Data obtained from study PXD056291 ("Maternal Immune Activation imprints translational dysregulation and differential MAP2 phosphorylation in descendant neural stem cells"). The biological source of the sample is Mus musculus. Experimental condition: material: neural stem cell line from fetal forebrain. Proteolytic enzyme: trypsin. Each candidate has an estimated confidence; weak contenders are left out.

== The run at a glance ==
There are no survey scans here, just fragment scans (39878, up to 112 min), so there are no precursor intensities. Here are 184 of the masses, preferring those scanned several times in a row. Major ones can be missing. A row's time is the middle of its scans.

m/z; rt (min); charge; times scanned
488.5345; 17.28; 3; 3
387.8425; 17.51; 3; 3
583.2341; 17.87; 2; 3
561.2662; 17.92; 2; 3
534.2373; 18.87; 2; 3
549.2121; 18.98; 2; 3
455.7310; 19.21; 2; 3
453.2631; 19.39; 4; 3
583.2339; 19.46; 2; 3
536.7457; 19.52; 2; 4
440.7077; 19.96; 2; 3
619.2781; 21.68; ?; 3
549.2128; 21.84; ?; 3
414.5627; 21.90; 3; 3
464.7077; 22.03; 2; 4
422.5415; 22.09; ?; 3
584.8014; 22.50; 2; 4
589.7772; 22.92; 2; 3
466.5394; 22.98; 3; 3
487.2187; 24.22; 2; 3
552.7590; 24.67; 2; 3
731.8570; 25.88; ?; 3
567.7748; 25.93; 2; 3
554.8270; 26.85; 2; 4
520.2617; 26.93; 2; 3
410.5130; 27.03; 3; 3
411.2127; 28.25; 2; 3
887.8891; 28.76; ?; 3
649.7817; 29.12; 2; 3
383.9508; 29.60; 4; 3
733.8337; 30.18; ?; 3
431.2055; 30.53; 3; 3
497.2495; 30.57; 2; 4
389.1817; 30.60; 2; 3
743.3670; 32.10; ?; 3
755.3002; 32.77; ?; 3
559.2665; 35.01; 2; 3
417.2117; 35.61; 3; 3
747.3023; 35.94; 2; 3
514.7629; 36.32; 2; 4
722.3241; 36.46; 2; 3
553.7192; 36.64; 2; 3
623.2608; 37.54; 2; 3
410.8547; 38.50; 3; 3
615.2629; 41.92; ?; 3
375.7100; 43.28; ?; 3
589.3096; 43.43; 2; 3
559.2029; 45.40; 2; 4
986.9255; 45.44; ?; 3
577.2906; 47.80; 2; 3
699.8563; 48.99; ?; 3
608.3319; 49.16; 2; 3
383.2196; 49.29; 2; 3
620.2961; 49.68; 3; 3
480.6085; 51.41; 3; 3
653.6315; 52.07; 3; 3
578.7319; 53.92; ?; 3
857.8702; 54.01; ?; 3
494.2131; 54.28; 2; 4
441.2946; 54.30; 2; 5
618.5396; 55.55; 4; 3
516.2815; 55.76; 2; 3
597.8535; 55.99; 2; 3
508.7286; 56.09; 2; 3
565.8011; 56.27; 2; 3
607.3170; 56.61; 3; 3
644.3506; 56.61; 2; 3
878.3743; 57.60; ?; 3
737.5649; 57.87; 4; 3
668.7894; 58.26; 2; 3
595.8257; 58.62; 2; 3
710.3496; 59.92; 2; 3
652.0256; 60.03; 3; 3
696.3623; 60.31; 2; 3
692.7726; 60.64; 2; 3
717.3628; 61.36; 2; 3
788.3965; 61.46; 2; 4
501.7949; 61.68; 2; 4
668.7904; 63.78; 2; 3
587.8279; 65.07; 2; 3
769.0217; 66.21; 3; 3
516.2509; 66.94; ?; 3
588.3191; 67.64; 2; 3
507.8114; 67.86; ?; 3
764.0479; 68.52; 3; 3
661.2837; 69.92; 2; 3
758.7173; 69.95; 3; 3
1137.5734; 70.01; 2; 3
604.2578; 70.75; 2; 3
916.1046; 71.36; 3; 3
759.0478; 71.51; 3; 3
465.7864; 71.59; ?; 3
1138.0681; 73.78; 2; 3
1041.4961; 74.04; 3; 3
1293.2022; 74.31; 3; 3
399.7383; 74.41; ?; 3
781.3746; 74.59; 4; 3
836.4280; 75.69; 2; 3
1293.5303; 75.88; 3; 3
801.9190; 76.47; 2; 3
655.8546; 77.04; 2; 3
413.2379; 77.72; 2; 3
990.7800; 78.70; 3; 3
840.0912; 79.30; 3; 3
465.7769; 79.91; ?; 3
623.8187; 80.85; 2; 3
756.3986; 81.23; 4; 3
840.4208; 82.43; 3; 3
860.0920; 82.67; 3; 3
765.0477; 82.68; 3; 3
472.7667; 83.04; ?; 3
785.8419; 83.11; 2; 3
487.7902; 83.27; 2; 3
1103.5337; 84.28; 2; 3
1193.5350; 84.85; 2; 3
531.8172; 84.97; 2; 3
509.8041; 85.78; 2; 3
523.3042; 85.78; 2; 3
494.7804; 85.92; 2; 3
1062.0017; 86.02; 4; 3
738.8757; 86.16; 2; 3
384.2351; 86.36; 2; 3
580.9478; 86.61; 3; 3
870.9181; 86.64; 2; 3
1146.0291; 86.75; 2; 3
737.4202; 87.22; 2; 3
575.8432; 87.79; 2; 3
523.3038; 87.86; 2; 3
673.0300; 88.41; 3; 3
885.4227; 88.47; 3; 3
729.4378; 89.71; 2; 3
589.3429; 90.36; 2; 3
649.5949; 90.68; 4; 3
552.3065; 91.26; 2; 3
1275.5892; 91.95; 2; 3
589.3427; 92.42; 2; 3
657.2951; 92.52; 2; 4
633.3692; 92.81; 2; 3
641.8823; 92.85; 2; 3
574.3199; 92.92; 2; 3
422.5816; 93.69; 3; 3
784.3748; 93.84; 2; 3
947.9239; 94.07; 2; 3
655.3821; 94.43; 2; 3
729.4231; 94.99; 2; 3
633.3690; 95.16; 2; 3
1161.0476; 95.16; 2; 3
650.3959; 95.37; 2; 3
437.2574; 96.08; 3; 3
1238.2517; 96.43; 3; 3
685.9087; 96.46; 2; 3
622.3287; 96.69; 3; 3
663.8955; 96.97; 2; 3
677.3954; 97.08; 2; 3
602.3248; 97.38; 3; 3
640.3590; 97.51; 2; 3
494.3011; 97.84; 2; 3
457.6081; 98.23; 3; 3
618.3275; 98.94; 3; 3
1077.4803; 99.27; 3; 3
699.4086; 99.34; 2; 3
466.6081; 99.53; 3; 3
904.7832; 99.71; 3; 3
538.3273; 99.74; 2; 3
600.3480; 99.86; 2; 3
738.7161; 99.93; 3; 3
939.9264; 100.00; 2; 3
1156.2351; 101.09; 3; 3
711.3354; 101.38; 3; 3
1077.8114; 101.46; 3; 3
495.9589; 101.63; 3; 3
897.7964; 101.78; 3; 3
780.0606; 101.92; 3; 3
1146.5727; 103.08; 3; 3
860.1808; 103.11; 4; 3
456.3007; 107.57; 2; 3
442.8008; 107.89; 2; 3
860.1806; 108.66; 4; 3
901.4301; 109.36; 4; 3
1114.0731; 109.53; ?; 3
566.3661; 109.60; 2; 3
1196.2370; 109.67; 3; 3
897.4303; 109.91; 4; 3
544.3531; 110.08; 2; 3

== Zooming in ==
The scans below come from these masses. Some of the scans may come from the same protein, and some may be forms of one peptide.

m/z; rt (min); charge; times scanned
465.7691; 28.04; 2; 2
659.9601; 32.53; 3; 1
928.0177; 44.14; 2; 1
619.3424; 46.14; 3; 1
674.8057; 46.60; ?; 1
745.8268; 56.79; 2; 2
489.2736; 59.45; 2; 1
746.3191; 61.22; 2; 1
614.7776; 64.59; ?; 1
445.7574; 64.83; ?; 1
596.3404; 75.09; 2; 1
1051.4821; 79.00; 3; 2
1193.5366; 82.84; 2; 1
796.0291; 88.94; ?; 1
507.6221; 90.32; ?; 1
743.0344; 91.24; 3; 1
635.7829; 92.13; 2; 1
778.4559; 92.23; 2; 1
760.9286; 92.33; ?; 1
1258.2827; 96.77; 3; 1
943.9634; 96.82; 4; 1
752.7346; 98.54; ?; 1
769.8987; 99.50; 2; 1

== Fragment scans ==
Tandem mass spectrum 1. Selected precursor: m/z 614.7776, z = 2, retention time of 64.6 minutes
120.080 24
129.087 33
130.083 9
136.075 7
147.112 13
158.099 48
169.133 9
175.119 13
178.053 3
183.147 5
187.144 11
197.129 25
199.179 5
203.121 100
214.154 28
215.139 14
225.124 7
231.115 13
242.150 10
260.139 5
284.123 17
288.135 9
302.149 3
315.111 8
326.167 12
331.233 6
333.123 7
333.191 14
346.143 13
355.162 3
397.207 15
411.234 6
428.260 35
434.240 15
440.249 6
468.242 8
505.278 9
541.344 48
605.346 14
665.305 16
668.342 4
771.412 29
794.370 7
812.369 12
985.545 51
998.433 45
Fragment matches: 147.11 -> y1+ +K, 333.19 -> y2+ +W, 434.24 -> y3+ +T, 505.28 -> y4+ +A, 665.31 -> y5+ +C[+57.0215], 812.37 -> y6+ +F, 998.43 -> y8+ +DA, 231.12 -> b2+ +MV, 346.14 -> b3+ +D, 794.37 -> y6-H2O+, 203.12 -> a2+, 315.11 -> int C[+57.0215]AT-H2O, 333.12 -> int C[+57.0215]AT, 120.08 -> imm. F
Hits: {"MVDAFC[+57.0215]ATWK": "99%"}

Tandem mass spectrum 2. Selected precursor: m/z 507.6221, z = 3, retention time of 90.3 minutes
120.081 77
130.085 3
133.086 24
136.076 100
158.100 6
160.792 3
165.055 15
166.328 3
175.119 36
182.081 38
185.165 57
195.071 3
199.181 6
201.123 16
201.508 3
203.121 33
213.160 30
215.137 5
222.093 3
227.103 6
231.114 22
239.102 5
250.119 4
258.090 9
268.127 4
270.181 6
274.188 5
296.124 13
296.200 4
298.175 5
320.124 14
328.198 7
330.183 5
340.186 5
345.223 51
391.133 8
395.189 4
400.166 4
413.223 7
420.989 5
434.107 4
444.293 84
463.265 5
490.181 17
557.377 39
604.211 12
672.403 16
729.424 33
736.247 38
Fragment matches: 175.12 -> y1+ +R, 274.19 -> y2+ +V, 345.22 -> y3+ +A, 444.29 -> y4+ +V, 557.38 -> y5+ +I, 672.40 -> y6+ +D, 729.42 -> y7+ +G, 231.11 -> b2+ +MV, 330.18 -> b3+ +V, 328.20 -> y3-NH3+, 413.22 -> b4-H2O+, 203.12 -> a2+, 185.17 -> int IV-CO, 201.12 -> int VT, 213.16 -> int IV, 215.14 -> int TL, 270.18 -> int VAV, 320.12 -> int FGD, 120.08 -> imm. F
Hits: {"MVVTLTFGDIVAVR": "99%"}

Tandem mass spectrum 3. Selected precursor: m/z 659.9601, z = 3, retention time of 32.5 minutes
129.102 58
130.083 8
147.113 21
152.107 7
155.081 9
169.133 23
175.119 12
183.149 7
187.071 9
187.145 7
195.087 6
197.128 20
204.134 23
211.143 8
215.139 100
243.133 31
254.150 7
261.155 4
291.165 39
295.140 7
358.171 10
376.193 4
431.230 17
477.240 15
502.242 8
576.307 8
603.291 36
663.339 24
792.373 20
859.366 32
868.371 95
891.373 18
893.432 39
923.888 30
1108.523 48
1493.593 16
Fragment matches: no ion series assigned
Hits: none found

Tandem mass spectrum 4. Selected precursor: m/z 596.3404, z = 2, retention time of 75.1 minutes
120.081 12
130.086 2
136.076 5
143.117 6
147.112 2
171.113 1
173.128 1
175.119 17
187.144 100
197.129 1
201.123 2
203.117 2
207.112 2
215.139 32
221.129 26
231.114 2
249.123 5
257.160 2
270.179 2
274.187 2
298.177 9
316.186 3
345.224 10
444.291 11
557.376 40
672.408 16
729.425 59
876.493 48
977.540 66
Compared with scan 2, this peptide measures about 329.18 Da lighter. Shared peaks include scan 2's y1+, y2+, y3+, y4+, y5+, y6+ and y7+.
Fragment matches: 175.12 -> y1+ +R, 274.19 -> y2+ +V, 345.22 -> y3+ +A, 444.29 -> y4+ +V, 557.38 -> y5+ +I, 672.41 -> y6+ +D, 729.43 -> y7+ +G, 876.49 -> y8+ +F, 977.54 -> y9+ +T, 215.14 -> b2+ +TL, 316.19 -> b3+ +T, 257.16 -> y2-NH3+, 197.13 -> b2-H2O+, 298.18 -> b3-H2O+, 187.14 -> a2+, 143.12 -> int VA-CO, 171.11 -> int VA, 221.13 -> int TF-CO, 231.11 -> int TF-H2O, 249.12 -> int TF, 270.18 -> int VAV, 120.08 -> imm. F
Hits: {"TLTFGDIVAVR": "99%"}

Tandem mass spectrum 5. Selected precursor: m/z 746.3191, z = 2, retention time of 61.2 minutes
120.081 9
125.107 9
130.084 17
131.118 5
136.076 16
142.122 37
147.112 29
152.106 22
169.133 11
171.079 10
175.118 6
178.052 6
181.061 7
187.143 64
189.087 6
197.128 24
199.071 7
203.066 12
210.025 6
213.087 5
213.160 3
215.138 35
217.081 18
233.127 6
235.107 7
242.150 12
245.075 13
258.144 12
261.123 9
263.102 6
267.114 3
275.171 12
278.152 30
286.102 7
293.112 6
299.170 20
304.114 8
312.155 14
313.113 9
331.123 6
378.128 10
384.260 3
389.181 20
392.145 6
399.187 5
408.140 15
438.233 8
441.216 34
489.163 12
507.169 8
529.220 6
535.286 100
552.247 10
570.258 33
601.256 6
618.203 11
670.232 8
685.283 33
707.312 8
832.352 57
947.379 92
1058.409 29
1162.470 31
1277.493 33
Fragment matches: 147.11 -> y1+ +K, 278.15 -> y2+ +M, 441.22 -> y3+ +Y, 570.26 -> y4+ +E, 685.28 -> y5+ +D, 832.35 -> y6+ +F, 947.38 -> y7+ +N[+0.9840], 1162.47 -> y9+ +SQ, 1277.49 -> y10+ +D, 215.14 -> b2+ +LT, 130.08 -> y1-NH3+, 261.12 -> y2-NH3+, 552.25 -> y4-H2O+, 1058.41 -> y8-NH3+, 529.22 -> y8-H2O++, 197.13 -> b2-H2O+, 312.16 -> b3-H2O+, 399.19 -> b4-H2O+, 187.14 -> a2+, 189.09 -> int TD-CO, 199.07 -> int TD-H2O, 203.07 -> int DS, 217.08 -> int TD, 235.11 -> int N[+0.9840]F-CO, 245.08 -> int DE, 263.10 -> int N[+0.9840]F, 286.10 -> int TDS-H2O, 293.11 -> int EY, 304.11 -> int TDS, 313.11 -> int DSQ-H2O, 331.12 -> int DSQ, 378.13 -> int N[+0.9840]FD, 392.15 -> int FDE, 408.14 -> int DEY, 507.17 -> int N[+0.9840]FDE, 120.08 -> imm. F, 136.08 -> imm. Y
Hits: {"LTDSQN[+0.9840]FDEYMK": "99%"}

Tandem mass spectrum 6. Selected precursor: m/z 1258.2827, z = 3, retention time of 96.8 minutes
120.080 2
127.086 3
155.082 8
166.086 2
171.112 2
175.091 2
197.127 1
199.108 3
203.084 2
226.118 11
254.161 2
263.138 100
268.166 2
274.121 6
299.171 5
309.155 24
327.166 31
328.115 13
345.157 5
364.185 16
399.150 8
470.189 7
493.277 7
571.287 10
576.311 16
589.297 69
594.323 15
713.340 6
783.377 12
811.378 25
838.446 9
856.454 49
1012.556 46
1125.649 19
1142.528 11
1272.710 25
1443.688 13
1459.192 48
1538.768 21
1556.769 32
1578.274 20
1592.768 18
Fragment matches: 166.09 -> y1+ +F, 263.14 -> y2+ +P, 364.19 -> y3+ +T, 589.30 -> y6+ +PGA, 856.45 -> y9+ +PGL, 1012.56 -> y10+ +R, 1125.65 -> y11+ +L, 1272.71 -> y12+ +F, 203.08 -> b2+ +AM, 274.12 -> b3+ +A, 345.16 -> b4+ +A, 811.38 -> b8+, 1142.53 -> b11+ +PYA, 1443.69 -> b14+ +SLT, 1556.77 -> b15+ +L, 1459.19 -> b27++, 1592.77 -> b30++ +PGL, 571.29 -> y6-H2O+, 838.45 -> y9-H2O+, 713.34 -> b14-H2O++, 1538.77 -> b15-H2O+, 175.09 -> a2+, 783.38 -> a8+, 127.09 -> int PG-CO, 155.08 -> int PG, 171.11 -> int GL, 199.11 -> int TP, 226.12 -> int PGA, 254.16 -> int RP, 268.17 -> int PGL, 327.17 -> int PGAT, 328.12 -> int PDD, 399.15 -> int PDDA, 470.19 -> int PDDAA, 493.28 -> int PGLPGA, 120.08 -> imm. F
Hits: {"AMAALTDHPYASLTLPDDAASDC[+57.0215]LFLRPGLPGATPF": "90%"}

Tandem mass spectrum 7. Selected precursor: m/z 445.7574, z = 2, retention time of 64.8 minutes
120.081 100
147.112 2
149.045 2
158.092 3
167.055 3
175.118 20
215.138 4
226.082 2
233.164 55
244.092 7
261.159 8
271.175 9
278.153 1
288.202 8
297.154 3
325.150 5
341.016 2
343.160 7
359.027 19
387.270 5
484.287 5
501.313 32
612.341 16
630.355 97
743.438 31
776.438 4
Fragment matches: 175.12 -> y1+ +R, 288.20 -> y2+ +L, 387.27 -> y3+ +V, 630.36 -> y5+ +QD, 743.44 -> y6+ +L, 261.16 -> b2+ +FL, 158.09 -> y1-NH3+, 271.18 -> y2-NH3+, 484.29 -> y4-H2O+, 612.34 -> y5-H2O+, 233.16 -> a2+, 244.09 -> int QD, 343.16 -> int QDV, 120.08 -> imm. F
Hits: {"FLQDVLR": "99%"}

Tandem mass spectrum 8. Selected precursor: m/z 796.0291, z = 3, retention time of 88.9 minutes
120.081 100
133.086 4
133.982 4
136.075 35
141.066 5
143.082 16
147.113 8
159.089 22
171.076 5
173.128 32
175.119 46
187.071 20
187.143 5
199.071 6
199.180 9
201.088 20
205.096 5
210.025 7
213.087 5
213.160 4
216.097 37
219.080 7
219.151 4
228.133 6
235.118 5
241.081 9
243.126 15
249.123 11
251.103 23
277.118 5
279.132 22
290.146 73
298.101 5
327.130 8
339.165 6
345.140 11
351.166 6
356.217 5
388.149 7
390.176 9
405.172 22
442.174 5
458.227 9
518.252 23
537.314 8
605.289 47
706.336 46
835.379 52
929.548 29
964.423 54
Fragment matches: 175.12 -> y1+ +R, 290.15 -> y2+ +D, 405.17 -> y3+ +D, 518.25 -> y4+ +I, 605.29 -> y5+ +S, 706.34 -> y6+ +T, 835.38 -> y7+ +E, 964.42 -> y8+ +E, 216.10 -> b2+ +NT, 345.14 -> b3+ +E, 458.23 -> b4+ +I, 388.15 -> y3-NH3+, 199.07 -> b2-NH3+, 327.13 -> b3-H2O+, 187.07 -> int GE, 228.13 -> int IN, 249.12 -> int EF-CO, 277.12 -> int EF, 390.18 -> int NFQ, 120.08 -> imm. F
Hits: {"NTEINFQLGEEFEETSIDDR": "99%"}

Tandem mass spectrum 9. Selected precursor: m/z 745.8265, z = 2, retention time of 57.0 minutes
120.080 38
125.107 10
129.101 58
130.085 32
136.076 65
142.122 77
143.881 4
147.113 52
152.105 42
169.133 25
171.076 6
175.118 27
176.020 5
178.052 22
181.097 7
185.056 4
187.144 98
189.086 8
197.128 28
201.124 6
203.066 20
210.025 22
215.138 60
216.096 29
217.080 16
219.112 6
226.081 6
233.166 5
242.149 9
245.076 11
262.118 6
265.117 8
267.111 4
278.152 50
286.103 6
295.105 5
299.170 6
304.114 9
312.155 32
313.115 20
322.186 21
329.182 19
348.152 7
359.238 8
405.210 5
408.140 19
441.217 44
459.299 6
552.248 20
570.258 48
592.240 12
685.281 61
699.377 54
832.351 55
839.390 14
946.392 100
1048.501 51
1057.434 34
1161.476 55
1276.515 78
Compared with scan 5, the neutral mass is about 0.99 Da lighter. The peaks in common include that scan's b2+, y1+, y2+, y3+, y4+, y5+ and y6+. Shifted by that mass: scan 5's y7+ to 946.39, y9+ to 1161.48, y10+ to 1276.52.
Fragment matches: 147.11 -> y1+ +K, 278.15 -> y2+ +M, 441.22 -> y3+ +Y, 570.26 -> y4+ +E, 685.28 -> y5+ +D, 832.35 -> y6+ +F, 946.39 -> y7+ +N, 1161.48 -> y9+ +SQ, 1276.52 -> y10+ +D, 215.14 -> b2+ +LT, 129.10 -> y1-H2O+, 130.09 -> y1-NH3+, 552.25 -> y4-H2O+, 1057.43 -> y8-NH3+, 197.13 -> b2-H2O+, 312.16 -> b3-H2O+, 187.14 -> a2+, 185.06 -> int DS-H2O, 189.09 -> int TD-CO, 203.07 -> int DS, 216.10 -> int SQ, 217.08 -> int TD, 245.08 -> int DE, 262.12 -> int NF, 286.10 -> int TDS-H2O, 304.11 -> int TDS, 408.14 -> int DEY, 120.08 -> imm. F, 136.08 -> imm. Y
Hits: {"LTDSQNFDEYMK": "99%"}

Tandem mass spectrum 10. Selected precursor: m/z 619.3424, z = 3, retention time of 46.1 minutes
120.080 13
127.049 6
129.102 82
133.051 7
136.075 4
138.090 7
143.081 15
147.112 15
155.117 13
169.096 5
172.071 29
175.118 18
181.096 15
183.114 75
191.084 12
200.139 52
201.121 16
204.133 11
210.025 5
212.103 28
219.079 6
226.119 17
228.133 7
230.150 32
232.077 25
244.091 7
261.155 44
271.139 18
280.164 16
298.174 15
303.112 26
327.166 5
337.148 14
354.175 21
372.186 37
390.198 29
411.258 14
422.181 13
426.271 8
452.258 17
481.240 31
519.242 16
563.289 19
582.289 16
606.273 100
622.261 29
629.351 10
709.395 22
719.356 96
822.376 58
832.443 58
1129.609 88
Fragment matches: 147.11 -> y1+ +K, 204.13 -> y2+ +G, 261.16 -> y3+ +G, 390.20 -> y4+ +E, 519.24 -> y5+ +Q[+0.9840], 606.27 -> y6+ +S, 719.36 -> y7+ +I, 832.44 -> y8+ +I, 1129.61 -> y11+ +PTV, 629.35 -> y12++ +K, 228.13 -> b2+ +QV, 129.10 -> y1-H2O+, 372.19 -> y4-H2O+, 481.24 -> b5-NH3+, 582.29 -> b6-NH3+, 709.40 -> b7-H2O+, 200.14 -> a2+, 172.07 -> int GN, 183.11 -> int VT-H2O, 201.12 -> int VT, 230.15 -> int TK, 244.09 -> int EGG, 271.14 -> int VGN, 280.16 -> int PTV-H2O, 298.17 -> int PTV, 411.26 -> int PTVI, 426.27 -> int VTKP
Hits: {"QVGNVTKPTVIISQ[+0.9840]EGGK": "99%"}

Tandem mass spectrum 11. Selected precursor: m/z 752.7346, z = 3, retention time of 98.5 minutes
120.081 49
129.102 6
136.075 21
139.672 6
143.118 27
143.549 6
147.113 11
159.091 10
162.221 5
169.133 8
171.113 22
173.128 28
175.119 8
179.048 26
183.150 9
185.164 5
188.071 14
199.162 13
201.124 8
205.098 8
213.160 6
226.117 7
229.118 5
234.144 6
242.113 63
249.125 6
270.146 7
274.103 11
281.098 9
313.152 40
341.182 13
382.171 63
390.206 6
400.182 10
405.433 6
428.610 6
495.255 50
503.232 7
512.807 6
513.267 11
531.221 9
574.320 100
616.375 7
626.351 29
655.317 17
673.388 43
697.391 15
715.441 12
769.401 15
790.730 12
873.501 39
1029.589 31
Fragment matches: 147.11 -> y1+ +K, 234.14 -> y2+ +S, 574.32 -> y6+, 673.39 -> y7+ +V, 873.50 -> y9+ +SL, 1029.59 -> y11+ +GV, 242.11 -> b2+ +[+42.0106]-AQ, 313.15 -> b3+ +A, 400.18 -> b4+ +S, 513.27 -> b5+ +L, 626.35 -> b6+ +L, 697.39 -> b7+ +A, 129.10 -> y1-H2O+, 382.17 -> b4-H2O+, 495.26 -> b5-H2O+, 143.12 -> int GL-CO, 171.11 -> int GL, 173.13 -> int SL-CO, 185.16 -> int LV-CO, 201.12 -> int SL, 213.16 -> int LV, 270.15 -> int PTA, 341.18 -> int PTAA
Hits: {"[+42.0106]-AQASLLAC[+57.0215]EGLAGVSLVPTAASK": "99%"}

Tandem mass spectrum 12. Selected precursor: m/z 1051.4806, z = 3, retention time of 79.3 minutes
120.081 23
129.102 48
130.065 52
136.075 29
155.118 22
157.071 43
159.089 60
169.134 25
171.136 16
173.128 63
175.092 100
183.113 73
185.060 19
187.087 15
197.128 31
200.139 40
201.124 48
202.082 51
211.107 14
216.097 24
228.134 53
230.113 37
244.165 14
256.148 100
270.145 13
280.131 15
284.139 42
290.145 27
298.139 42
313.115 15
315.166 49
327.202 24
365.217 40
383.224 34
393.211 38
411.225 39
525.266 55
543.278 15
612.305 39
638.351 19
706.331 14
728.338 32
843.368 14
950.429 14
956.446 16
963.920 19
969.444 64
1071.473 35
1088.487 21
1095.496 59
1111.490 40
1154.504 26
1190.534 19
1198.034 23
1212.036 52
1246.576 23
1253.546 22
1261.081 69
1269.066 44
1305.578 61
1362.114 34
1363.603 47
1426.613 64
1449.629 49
Fragment matches: 290.15 -> y2+ +DR, 706.33 -> y6+, 1111.49 -> y9+ +FEE, 230.11 -> b2+ +TQ, 956.45 -> b16++, 120.08 -> imm. F
Hits: {"TQC[+57.0215]TFKNTEINFQLGEEFEETSIDDR isolated at M+1": "60%", "something else": "40%"}

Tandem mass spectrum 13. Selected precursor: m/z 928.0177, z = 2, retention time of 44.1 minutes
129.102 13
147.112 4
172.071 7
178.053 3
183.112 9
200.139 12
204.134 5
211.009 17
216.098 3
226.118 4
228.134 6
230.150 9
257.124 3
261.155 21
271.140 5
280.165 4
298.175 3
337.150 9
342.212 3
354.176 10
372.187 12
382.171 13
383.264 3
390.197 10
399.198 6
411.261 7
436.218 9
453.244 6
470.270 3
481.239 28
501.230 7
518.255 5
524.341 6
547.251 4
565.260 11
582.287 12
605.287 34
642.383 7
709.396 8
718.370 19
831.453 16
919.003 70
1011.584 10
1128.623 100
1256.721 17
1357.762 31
Compared with scan 10, the neutral mass is about 0.98 Da lighter. Recurring here: that scan's b2+, y1+, y2+, y3+ and y4+. Shifted by that mass: that scan's y5+ to 518.26, y6+ to 605.29, y7+ to 718.37, y8+ to 831.45, y11+ to 1128.62.
Fragment matches: 147.11 -> y1+ +K, 204.13 -> y2+ +G, 261.16 -> y3+ +G, 390.20 -> y4+ +E, 518.26 -> y5+ +Q, 605.29 -> y6+ +S, 718.37 -> y7+ +I, 831.45 -> y8+ +I, 1128.62 -> y11+ +PTV, 1256.72 -> y12+ +K, 1357.76 -> y13+ +T, 228.13 -> b2+ +QV, 399.20 -> b4+ +GN, 129.10 -> y1-H2O+, 372.19 -> y4-H2O+, 501.23 -> y5-NH3+, 382.17 -> b4-NH3+, 481.24 -> b5-NH3+, 582.29 -> b6-NH3+, 709.40 -> b7-H2O+, 200.14 -> a2+, 919.00 -> p-H2O++, 172.07 -> int GN, 216.10 -> int SQ, 230.15 -> int TK, 271.14 -> int VGN, 280.17 -> int PTV-H2O, 298.18 -> int PTV, 411.26 -> int PTVI, 524.34 -> int PTVII
Hits: {"QVGNVTKPTVIISQEGGK": "99%"}

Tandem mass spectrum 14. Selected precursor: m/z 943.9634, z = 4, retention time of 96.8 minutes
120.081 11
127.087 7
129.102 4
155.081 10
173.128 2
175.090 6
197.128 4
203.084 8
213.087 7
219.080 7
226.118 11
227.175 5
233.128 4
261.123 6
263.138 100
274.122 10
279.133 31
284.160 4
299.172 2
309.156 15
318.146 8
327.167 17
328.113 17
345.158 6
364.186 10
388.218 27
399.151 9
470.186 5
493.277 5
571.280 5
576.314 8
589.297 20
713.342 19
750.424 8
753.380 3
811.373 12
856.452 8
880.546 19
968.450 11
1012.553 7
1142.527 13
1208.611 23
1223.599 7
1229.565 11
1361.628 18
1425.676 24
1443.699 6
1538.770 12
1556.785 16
The same neutral mass as scan 6, at another charge and at about the same time. The peaks in common include that scan's b11+, b14+, b15+, y2+, y3+, y6+, y9+ and y10+.
Fragment matches: 263.14 -> y2+ +PF, 364.19 -> y3+ +T, 589.30 -> y6+ +PGA, 856.45 -> y9+ +PGL, 1012.55 -> y10+ +R, 203.08 -> b2+ +AM, 274.12 -> b3+ +A, 345.16 -> b4+ +A, 811.37 -> b8+, 1142.53 -> b11+ +PYA, 1229.57 -> b12+ +S, 1443.70 -> b14+ +LT, 1556.79 -> b15+ +L, 571.28 -> y6-H2O+, 1425.68 -> b14-H2O+, 713.34 -> b14-H2O++, 1538.77 -> b15-H2O+, 175.09 -> a2+, 127.09 -> int PG-CO, 155.08 -> int PG, 213.09 -> int PD, 226.12 -> int PGA, 233.13 -> int PY-CO, 261.12 -> int PY, 327.17 -> int PGAT, 328.11 -> int PDD, 399.15 -> int PDDA, 470.19 -> int PDDAA, 493.28 -> int PGLPGA, 120.08 -> imm. F
Hits: {"AMAALTDHPYASLTLPDDAASDC[+57.0215]LFLRPGLPGATPF": "90%"}

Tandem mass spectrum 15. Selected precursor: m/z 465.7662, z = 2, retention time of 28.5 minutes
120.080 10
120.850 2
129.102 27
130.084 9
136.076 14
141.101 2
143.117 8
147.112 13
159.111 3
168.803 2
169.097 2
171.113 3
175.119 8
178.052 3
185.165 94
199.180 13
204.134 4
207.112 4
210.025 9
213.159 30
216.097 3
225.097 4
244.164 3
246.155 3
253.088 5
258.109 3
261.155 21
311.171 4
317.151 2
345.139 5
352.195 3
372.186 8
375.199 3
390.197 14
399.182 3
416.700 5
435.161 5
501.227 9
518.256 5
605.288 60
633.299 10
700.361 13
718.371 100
Compared with scan 13, this peptide measures about 924.50 Da lighter. The peaks in common include scan 13's y1+, y2+, y3+, y4+, y5+, y6+ and y7+.
Fragment matches: 147.11 -> y1+ +K, 204.13 -> y2+ +G, 261.16 -> y3+ +G, 390.20 -> y4+ +E, 518.26 -> y5+ +Q, 605.29 -> y6+ +S, 718.37 -> y7+ +I, 213.16 -> b2+ +VI, 129.10 -> y1-H2O+, 130.08 -> y1-NH3+, 372.19 -> y4-H2O+, 501.23 -> y5-NH3+, 700.36 -> y7-H2O+, 185.17 -> a2+, 216.10 -> int SQ, 258.11 -> int QE, 345.14 -> int SQE
Hits: {"VIISQEGGK": "99%"}

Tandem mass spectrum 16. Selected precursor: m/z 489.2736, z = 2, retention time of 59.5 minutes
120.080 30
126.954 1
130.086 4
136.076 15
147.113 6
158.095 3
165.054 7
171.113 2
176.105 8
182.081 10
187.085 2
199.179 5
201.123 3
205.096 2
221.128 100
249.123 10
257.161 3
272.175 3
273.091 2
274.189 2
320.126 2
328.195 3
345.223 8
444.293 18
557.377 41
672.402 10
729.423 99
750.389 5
Relative to scan 4, this peptide measures about 214.13 Da lighter. Shared peaks include scan 4's y2+, y3+, y4+, y5+, y6+ and y7+.
Fragment matches: 274.19 -> y2+ +VR, 345.22 -> y3+ +A, 444.29 -> y4+ +V, 557.38 -> y5+ +I, 672.40 -> y6+ +D, 729.42 -> y7+ +G, 249.12 -> b2+ +TF, 158.10 -> y1-NH3+, 257.16 -> y2-NH3+, 328.20 -> y3-NH3+, 221.13 -> a2+, 171.11 -> int VA, 205.10 -> int FG, 320.13 -> int FGD, 120.08 -> imm. F
Hits: {"TFGDIVAVR": "99%"}

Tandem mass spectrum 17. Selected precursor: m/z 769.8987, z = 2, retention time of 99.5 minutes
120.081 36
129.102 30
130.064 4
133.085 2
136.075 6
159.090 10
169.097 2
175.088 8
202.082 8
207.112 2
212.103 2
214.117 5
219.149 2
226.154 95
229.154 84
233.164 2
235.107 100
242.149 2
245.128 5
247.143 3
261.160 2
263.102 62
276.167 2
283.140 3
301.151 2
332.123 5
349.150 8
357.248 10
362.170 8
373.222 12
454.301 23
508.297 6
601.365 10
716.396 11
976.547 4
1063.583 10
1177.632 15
Fragment matches: 229.15 -> y2+ +PL, 357.25 -> y3+ +K, 454.30 -> y4+ +P, 601.37 -> y5+ +F, 716.40 -> y6+ +D, 976.55 -> y8+ +FI, 1063.58 -> y9+ +S, 1177.63 -> y10+ +N, 263.10 -> b2+ +DF, 362.17 -> b3+ +V, 235.11 -> a2+, 202.08 -> int NS, 214.12 -> int VN, 219.15 -> int FV-CO, 226.15 -> int PK, 233.16 -> int FI-CO, 245.13 -> int FP, 247.14 -> int FV, 261.16 -> int FI, 283.14 -> int VNS-H2O, 301.15 -> int VNS, 349.15 -> int NSF, 373.22 -> int FPK, 120.08 -> imm. F
Hits: {"DFVNSFIDFPKPL": "99%"}

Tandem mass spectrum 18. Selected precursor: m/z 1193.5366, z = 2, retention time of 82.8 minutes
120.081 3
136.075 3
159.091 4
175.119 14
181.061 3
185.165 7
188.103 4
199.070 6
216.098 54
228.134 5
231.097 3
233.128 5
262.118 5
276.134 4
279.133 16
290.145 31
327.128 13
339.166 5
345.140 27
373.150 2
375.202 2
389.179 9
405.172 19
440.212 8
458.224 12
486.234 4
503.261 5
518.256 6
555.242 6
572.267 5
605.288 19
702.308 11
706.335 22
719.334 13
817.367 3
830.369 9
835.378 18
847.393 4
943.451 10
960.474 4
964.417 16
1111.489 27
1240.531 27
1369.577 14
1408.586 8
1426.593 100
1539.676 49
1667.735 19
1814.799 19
The same neutral mass as scan 8, at another charge, but 6 min earlier. Recurring here: scan 8's y1+, y2+, y3+, y4+, y5+, y6+, y7+ and y8+.
Fragment matches: 175.12 -> y1+ +R, 290.15 -> y2+ +D, 405.17 -> y3+ +D, 518.26 -> y4+ +I, 605.29 -> y5+ +S, 706.34 -> y6+ +T, 835.38 -> y7+ +E, 964.42 -> y8+ +E, 1111.49 -> y9+ +F, 1240.53 -> y10+ +E, 1369.58 -> y11+ +E, 1426.59 -> y12+ +G, 1539.68 -> y13+ +L, 1667.74 -> y14+ +Q, 1814.80 -> y15+ +F, 216.10 -> b2+ +NT, 345.14 -> b3+ +E, 458.22 -> b4+ +I, 572.27 -> b5+ +N, 719.33 -> b6+ +F, 847.39 -> b7+ +Q, 960.47 -> b8+ +L, 817.37 -> y7-H2O+, 1408.59 -> y12-H2O+, 199.07 -> b2-NH3+, 327.13 -> b3-H2O+, 440.21 -> b4-H2O+, 555.24 -> b5-NH3+, 702.31 -> b6-NH3+, 830.37 -> b7-NH3+, 943.45 -> b8-NH3+, 188.10 -> a2+, 228.13 -> int IN, 231.10 -> int TE, 262.12 -> int NF, 276.13 -> int FQ, 375.20 -> int INF, 503.26 -> int INFQ, 120.08 -> imm. F
Hits: {"NTEINFQLGEEFEETSIDDR": "99%"}

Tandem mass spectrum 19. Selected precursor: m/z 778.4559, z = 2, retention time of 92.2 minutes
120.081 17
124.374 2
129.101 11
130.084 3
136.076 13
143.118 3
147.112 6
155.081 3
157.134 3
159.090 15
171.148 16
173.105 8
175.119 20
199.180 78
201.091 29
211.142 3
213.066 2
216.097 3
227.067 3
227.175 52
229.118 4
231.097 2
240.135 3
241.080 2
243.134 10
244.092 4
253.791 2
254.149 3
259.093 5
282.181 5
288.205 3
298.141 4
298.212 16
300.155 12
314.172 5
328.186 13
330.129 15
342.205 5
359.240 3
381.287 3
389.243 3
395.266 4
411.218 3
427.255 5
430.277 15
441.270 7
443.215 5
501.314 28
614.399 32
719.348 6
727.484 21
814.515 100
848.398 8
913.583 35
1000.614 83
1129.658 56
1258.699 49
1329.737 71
Fragment matches: 175.12 -> y1+ +R, 288.21 -> y2+ +L, 359.24 -> y3+ +A, 430.28 -> y4+ +A, 501.31 -> y5+ +A, 614.40 -> y6+ +L, 727.48 -> y7+ +L, 814.52 -> y8+ +S, 913.58 -> y9+ +V, 1000.61 -> y10+ +S, 1129.66 -> y11+ +E, 1258.70 -> y12+ +E, 1329.74 -> y13+ +A, 227.18 -> b2+ +LI, 298.21 -> b3+ +A, 427.26 -> b4+ +E, 199.18 -> a2+, 231.10 -> int EE-CO, 241.08 -> int EE-H2O, 259.09 -> int EE, 314.17 -> int IAE, 330.13 -> int AEE, 443.22 -> int IAEE
Hits: {"LIAEESVSLLAAALR": "99%"}

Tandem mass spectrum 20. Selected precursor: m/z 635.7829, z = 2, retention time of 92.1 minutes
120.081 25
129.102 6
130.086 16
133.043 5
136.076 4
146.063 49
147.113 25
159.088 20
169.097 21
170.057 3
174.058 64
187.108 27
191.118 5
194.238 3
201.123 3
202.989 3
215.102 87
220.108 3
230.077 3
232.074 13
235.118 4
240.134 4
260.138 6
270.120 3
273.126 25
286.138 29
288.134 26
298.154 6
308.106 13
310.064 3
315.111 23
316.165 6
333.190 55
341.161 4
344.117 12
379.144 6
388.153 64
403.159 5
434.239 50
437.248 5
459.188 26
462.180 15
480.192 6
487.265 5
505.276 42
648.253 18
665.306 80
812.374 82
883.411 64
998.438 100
Compared with scan 1, the neutral mass is about 42.01 Da heavier. Shared peaks include scan 1's y1+, y2+, y3+, y4+, y5+, y6+ and y8+. Shifted by that mass: scan 1's b2+ to 273.13, b3+ to 388.15.
Fragment matches: 147.11 -> y1+ +K, 333.19 -> y2+ +W, 434.24 -> y3+ +T, 505.28 -> y4+ +A, 665.31 -> y5+ +C[+57.0215], 812.37 -> y6+ +F, 883.41 -> y7+ +A, 998.44 -> y8+ +D, 174.06 -> b1+ +[+42.0106]-M, 273.13 -> b2+ +V, 388.15 -> b3+ +D, 459.19 -> b4+ +A, 129.10 -> y1-H2O+, 130.09 -> y1-NH3+, 316.17 -> y2-NH3+, 487.27 -> y4-H2O+, 146.06 -> a1+, 187.11 -> int VD-CO, 215.10 -> int VD, 232.07 -> int C[+57.0215]A, 260.14 -> int TW-CO, 286.14 -> int VDA, 288.13 -> int TW, 308.11 -> int FC[+57.0215], 379.14 -> int AFC[+57.0215], 480.19 -> int FC[+57.0215]AT, 120.08 -> imm. F, 133.04 -> imm. C(cam)
Hits: {"[+42.0106]-MVDAFC[+57.0215]ATWK": "99%"}

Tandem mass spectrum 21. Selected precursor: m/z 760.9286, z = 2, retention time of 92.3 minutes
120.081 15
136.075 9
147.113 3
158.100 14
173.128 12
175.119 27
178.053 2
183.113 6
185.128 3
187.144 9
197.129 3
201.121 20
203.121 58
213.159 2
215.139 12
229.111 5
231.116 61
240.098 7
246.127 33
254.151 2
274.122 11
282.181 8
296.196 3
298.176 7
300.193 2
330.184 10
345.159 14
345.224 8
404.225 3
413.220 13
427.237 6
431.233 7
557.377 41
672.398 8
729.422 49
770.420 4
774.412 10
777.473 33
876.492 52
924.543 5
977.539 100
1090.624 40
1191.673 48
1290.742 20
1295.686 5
Same neutral mass as scan 2, at another charge, but 2 min later. The peaks in common include that scan's b2+, b3+, y1+, y3+, y5+, y6+ and y7+.
Fragment matches: 175.12 -> y1+ +R, 345.22 -> y3+ +AV, 557.38 -> y5+ +IV, 672.40 -> y6+ +D, 729.42 -> y7+ +G, 876.49 -> y8+ +F, 977.54 -> y9+ +T, 1090.62 -> y10+ +L, 1191.67 -> y11+ +T, 1290.74 -> y12+ +V, 231.12 -> b2+ +MV, 330.18 -> b3+ +V, 431.23 -> b4+ +T, 413.22 -> b4-H2O+, 203.12 -> a2+, 187.14 -> int TL-CO, 197.13 -> int TL-H2O, 213.16 -> int IV, 215.14 -> int TL, 282.18 -> int VVT-H2O, 300.19 -> int VVT, 120.08 -> imm. F
Hits: {"MVVTLTFGDIVAVR": "99%"}
Probable second peptide in the scan: C[+57.0215]IALAQLLVEQNFPAIAIHR (3+, m/z 759.76): 274.12 -> b2+, 345.16 -> b3+, 770.42 -> b7+, 777.47 -> y7+, 924.54 -> y8+, 1295.69 -> y11+

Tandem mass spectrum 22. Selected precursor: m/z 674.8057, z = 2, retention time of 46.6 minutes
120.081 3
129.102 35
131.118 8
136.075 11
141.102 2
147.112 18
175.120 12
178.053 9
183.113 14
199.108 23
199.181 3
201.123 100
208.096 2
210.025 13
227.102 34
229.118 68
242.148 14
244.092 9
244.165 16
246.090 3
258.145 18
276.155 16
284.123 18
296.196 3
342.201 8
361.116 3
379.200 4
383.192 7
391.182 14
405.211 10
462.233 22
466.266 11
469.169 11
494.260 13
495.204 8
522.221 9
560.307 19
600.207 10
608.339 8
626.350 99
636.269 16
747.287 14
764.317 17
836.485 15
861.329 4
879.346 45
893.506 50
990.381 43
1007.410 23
Fragment matches: 147.11 -> y1+ +K, 276.16 -> y2+ +E, 391.18 -> y3+ +D, 522.22 -> y4+ +M, 636.27 -> y5+ +N, 764.32 -> y6+ +Q, 879.35 -> y7+ +D, 1007.41 -> y8+ +Q, 229.12 -> b2+ +DL, 342.20 -> b3+ +I, 129.10 -> y1-H2O+, 258.15 -> y2-H2O+, 990.38 -> y8-NH3+, 495.20 -> y8-H2O++, 201.12 -> a2+, 242.15 -> int IQ, 244.09 -> int QD, 246.09 -> int NM, 361.12 -> int NMD
Hits: {"DLIQDQNMDEK": "99%"}

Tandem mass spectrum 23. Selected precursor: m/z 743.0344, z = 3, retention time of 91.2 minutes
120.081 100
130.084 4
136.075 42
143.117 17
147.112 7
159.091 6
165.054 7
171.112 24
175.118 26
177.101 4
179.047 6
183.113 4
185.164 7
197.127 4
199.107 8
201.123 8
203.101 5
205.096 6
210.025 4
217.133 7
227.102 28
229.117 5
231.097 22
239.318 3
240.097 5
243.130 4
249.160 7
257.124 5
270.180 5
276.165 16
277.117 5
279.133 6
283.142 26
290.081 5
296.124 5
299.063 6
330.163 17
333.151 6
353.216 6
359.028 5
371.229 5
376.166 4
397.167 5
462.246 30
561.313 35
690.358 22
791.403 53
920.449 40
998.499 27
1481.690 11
Fragment matches: 175.12 -> y1+ +R, 276.17 -> y2+ +T, 462.25 -> y3+ +W, 561.31 -> y4+ +V, 690.36 -> y5+ +E, 791.40 -> y6+ +T, 920.45 -> y7+ +E, 1481.69 -> y12+, 171.11 -> b2+ +GL, 270.18 -> b3+ +V, 371.23 -> b4+ +T, 353.22 -> b4-H2O+, 143.12 -> a2+, 183.11 -> int VT-H2O, 199.11 -> int PE-CO, 201.12 -> int VT, 203.10 -> int TE-CO, 227.10 -> int PE, 229.12 -> int EV, 231.10 -> int TE, 277.12 -> int FE, 330.16 -> int VTE, 120.08 -> imm. F, 159.09 -> imm. W
Hits: {"GLVTEVFPESTFETEVWTR": "99%"}

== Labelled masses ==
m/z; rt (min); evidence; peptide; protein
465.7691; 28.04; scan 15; VIISQEGGK; Fabp7
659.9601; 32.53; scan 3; unlabelled; -
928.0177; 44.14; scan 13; QVGNVTKPTVIISQEGGK; Fabp7
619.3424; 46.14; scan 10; QVGNVTKPTVIISQ[+0.9840]EGGK; Fabp7
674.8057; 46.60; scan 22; DLIQDQNMDEK; Pnn
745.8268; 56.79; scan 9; LTDSQNFDEYMK; Fabp7
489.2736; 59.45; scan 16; TFGDIVAVR; Fabp7
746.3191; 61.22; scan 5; LTDSQN[+0.9840]FDEYMK; Fabp7
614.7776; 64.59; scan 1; MVDAFC[+57.0215]ATWK; Fabp7
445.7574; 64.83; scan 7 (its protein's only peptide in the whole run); FLQDVLR; Zdbf2 (rests on one peptide)
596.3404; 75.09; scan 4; TLTFGDIVAVR; Fabp7
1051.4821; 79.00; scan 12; TQC[+57.0215]TFKNTEINFQLGEEFEETSIDDR isolated at M+1 (uncertain); Fabp7, if the peptide is right
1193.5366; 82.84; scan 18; NTEINFQLGEEFEETSIDDR; Fabp7
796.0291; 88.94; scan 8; NTEINFQLGEEFEETSIDDR; Fabp7
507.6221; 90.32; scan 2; MVVTLTFGDIVAVR; Fabp7
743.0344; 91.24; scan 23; GLVTEVFPESTFETEVWTR; Eci2 (or a close relative)
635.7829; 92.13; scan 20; [+42.0106]-MVDAFC[+57.0215]ATWK; Fabp7
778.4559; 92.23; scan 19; LIAEESVSLLAAALR; Mthfd1l
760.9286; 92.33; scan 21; MVVTLTFGDIVAVR; Fabp7
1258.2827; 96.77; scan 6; AMAALTDHPYASLTLPDDAASDC[+57.0215]LFLRPGLPGATPF; Ddah2
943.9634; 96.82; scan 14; AMAALTDHPYASLTLPDDAASDC[+57.0215]LFLRPGLPGATPF; Ddah2
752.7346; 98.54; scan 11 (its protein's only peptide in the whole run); [+42.0106]-AQASLLAC[+57.0215]EGLAGVSLVPTAASK; Zfp740 (rests on one peptide)
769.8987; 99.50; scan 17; DFVNSFIDFPKPL; Eci2

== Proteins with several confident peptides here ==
- Scans 1, 2, 4, 5, 8, 9, 10, 13, 15, 16, 18, 20 and 21: 8 peptides of Fatty acid-binding protein, brain (Fabp7, P51880). These scans cover residues 1-22, 32-49, 60-79 and 114-127 of its 132 residues. Scan 12 may belong here too.
- Scans 17 and 23: 2 peptides of Enoyl-CoA delta isomerase 2 (Eci2, Q9WUR2). These scans cover residues 223-235 and 312-330 of its 391 residues. 1 of the peptides could also come from a close relative.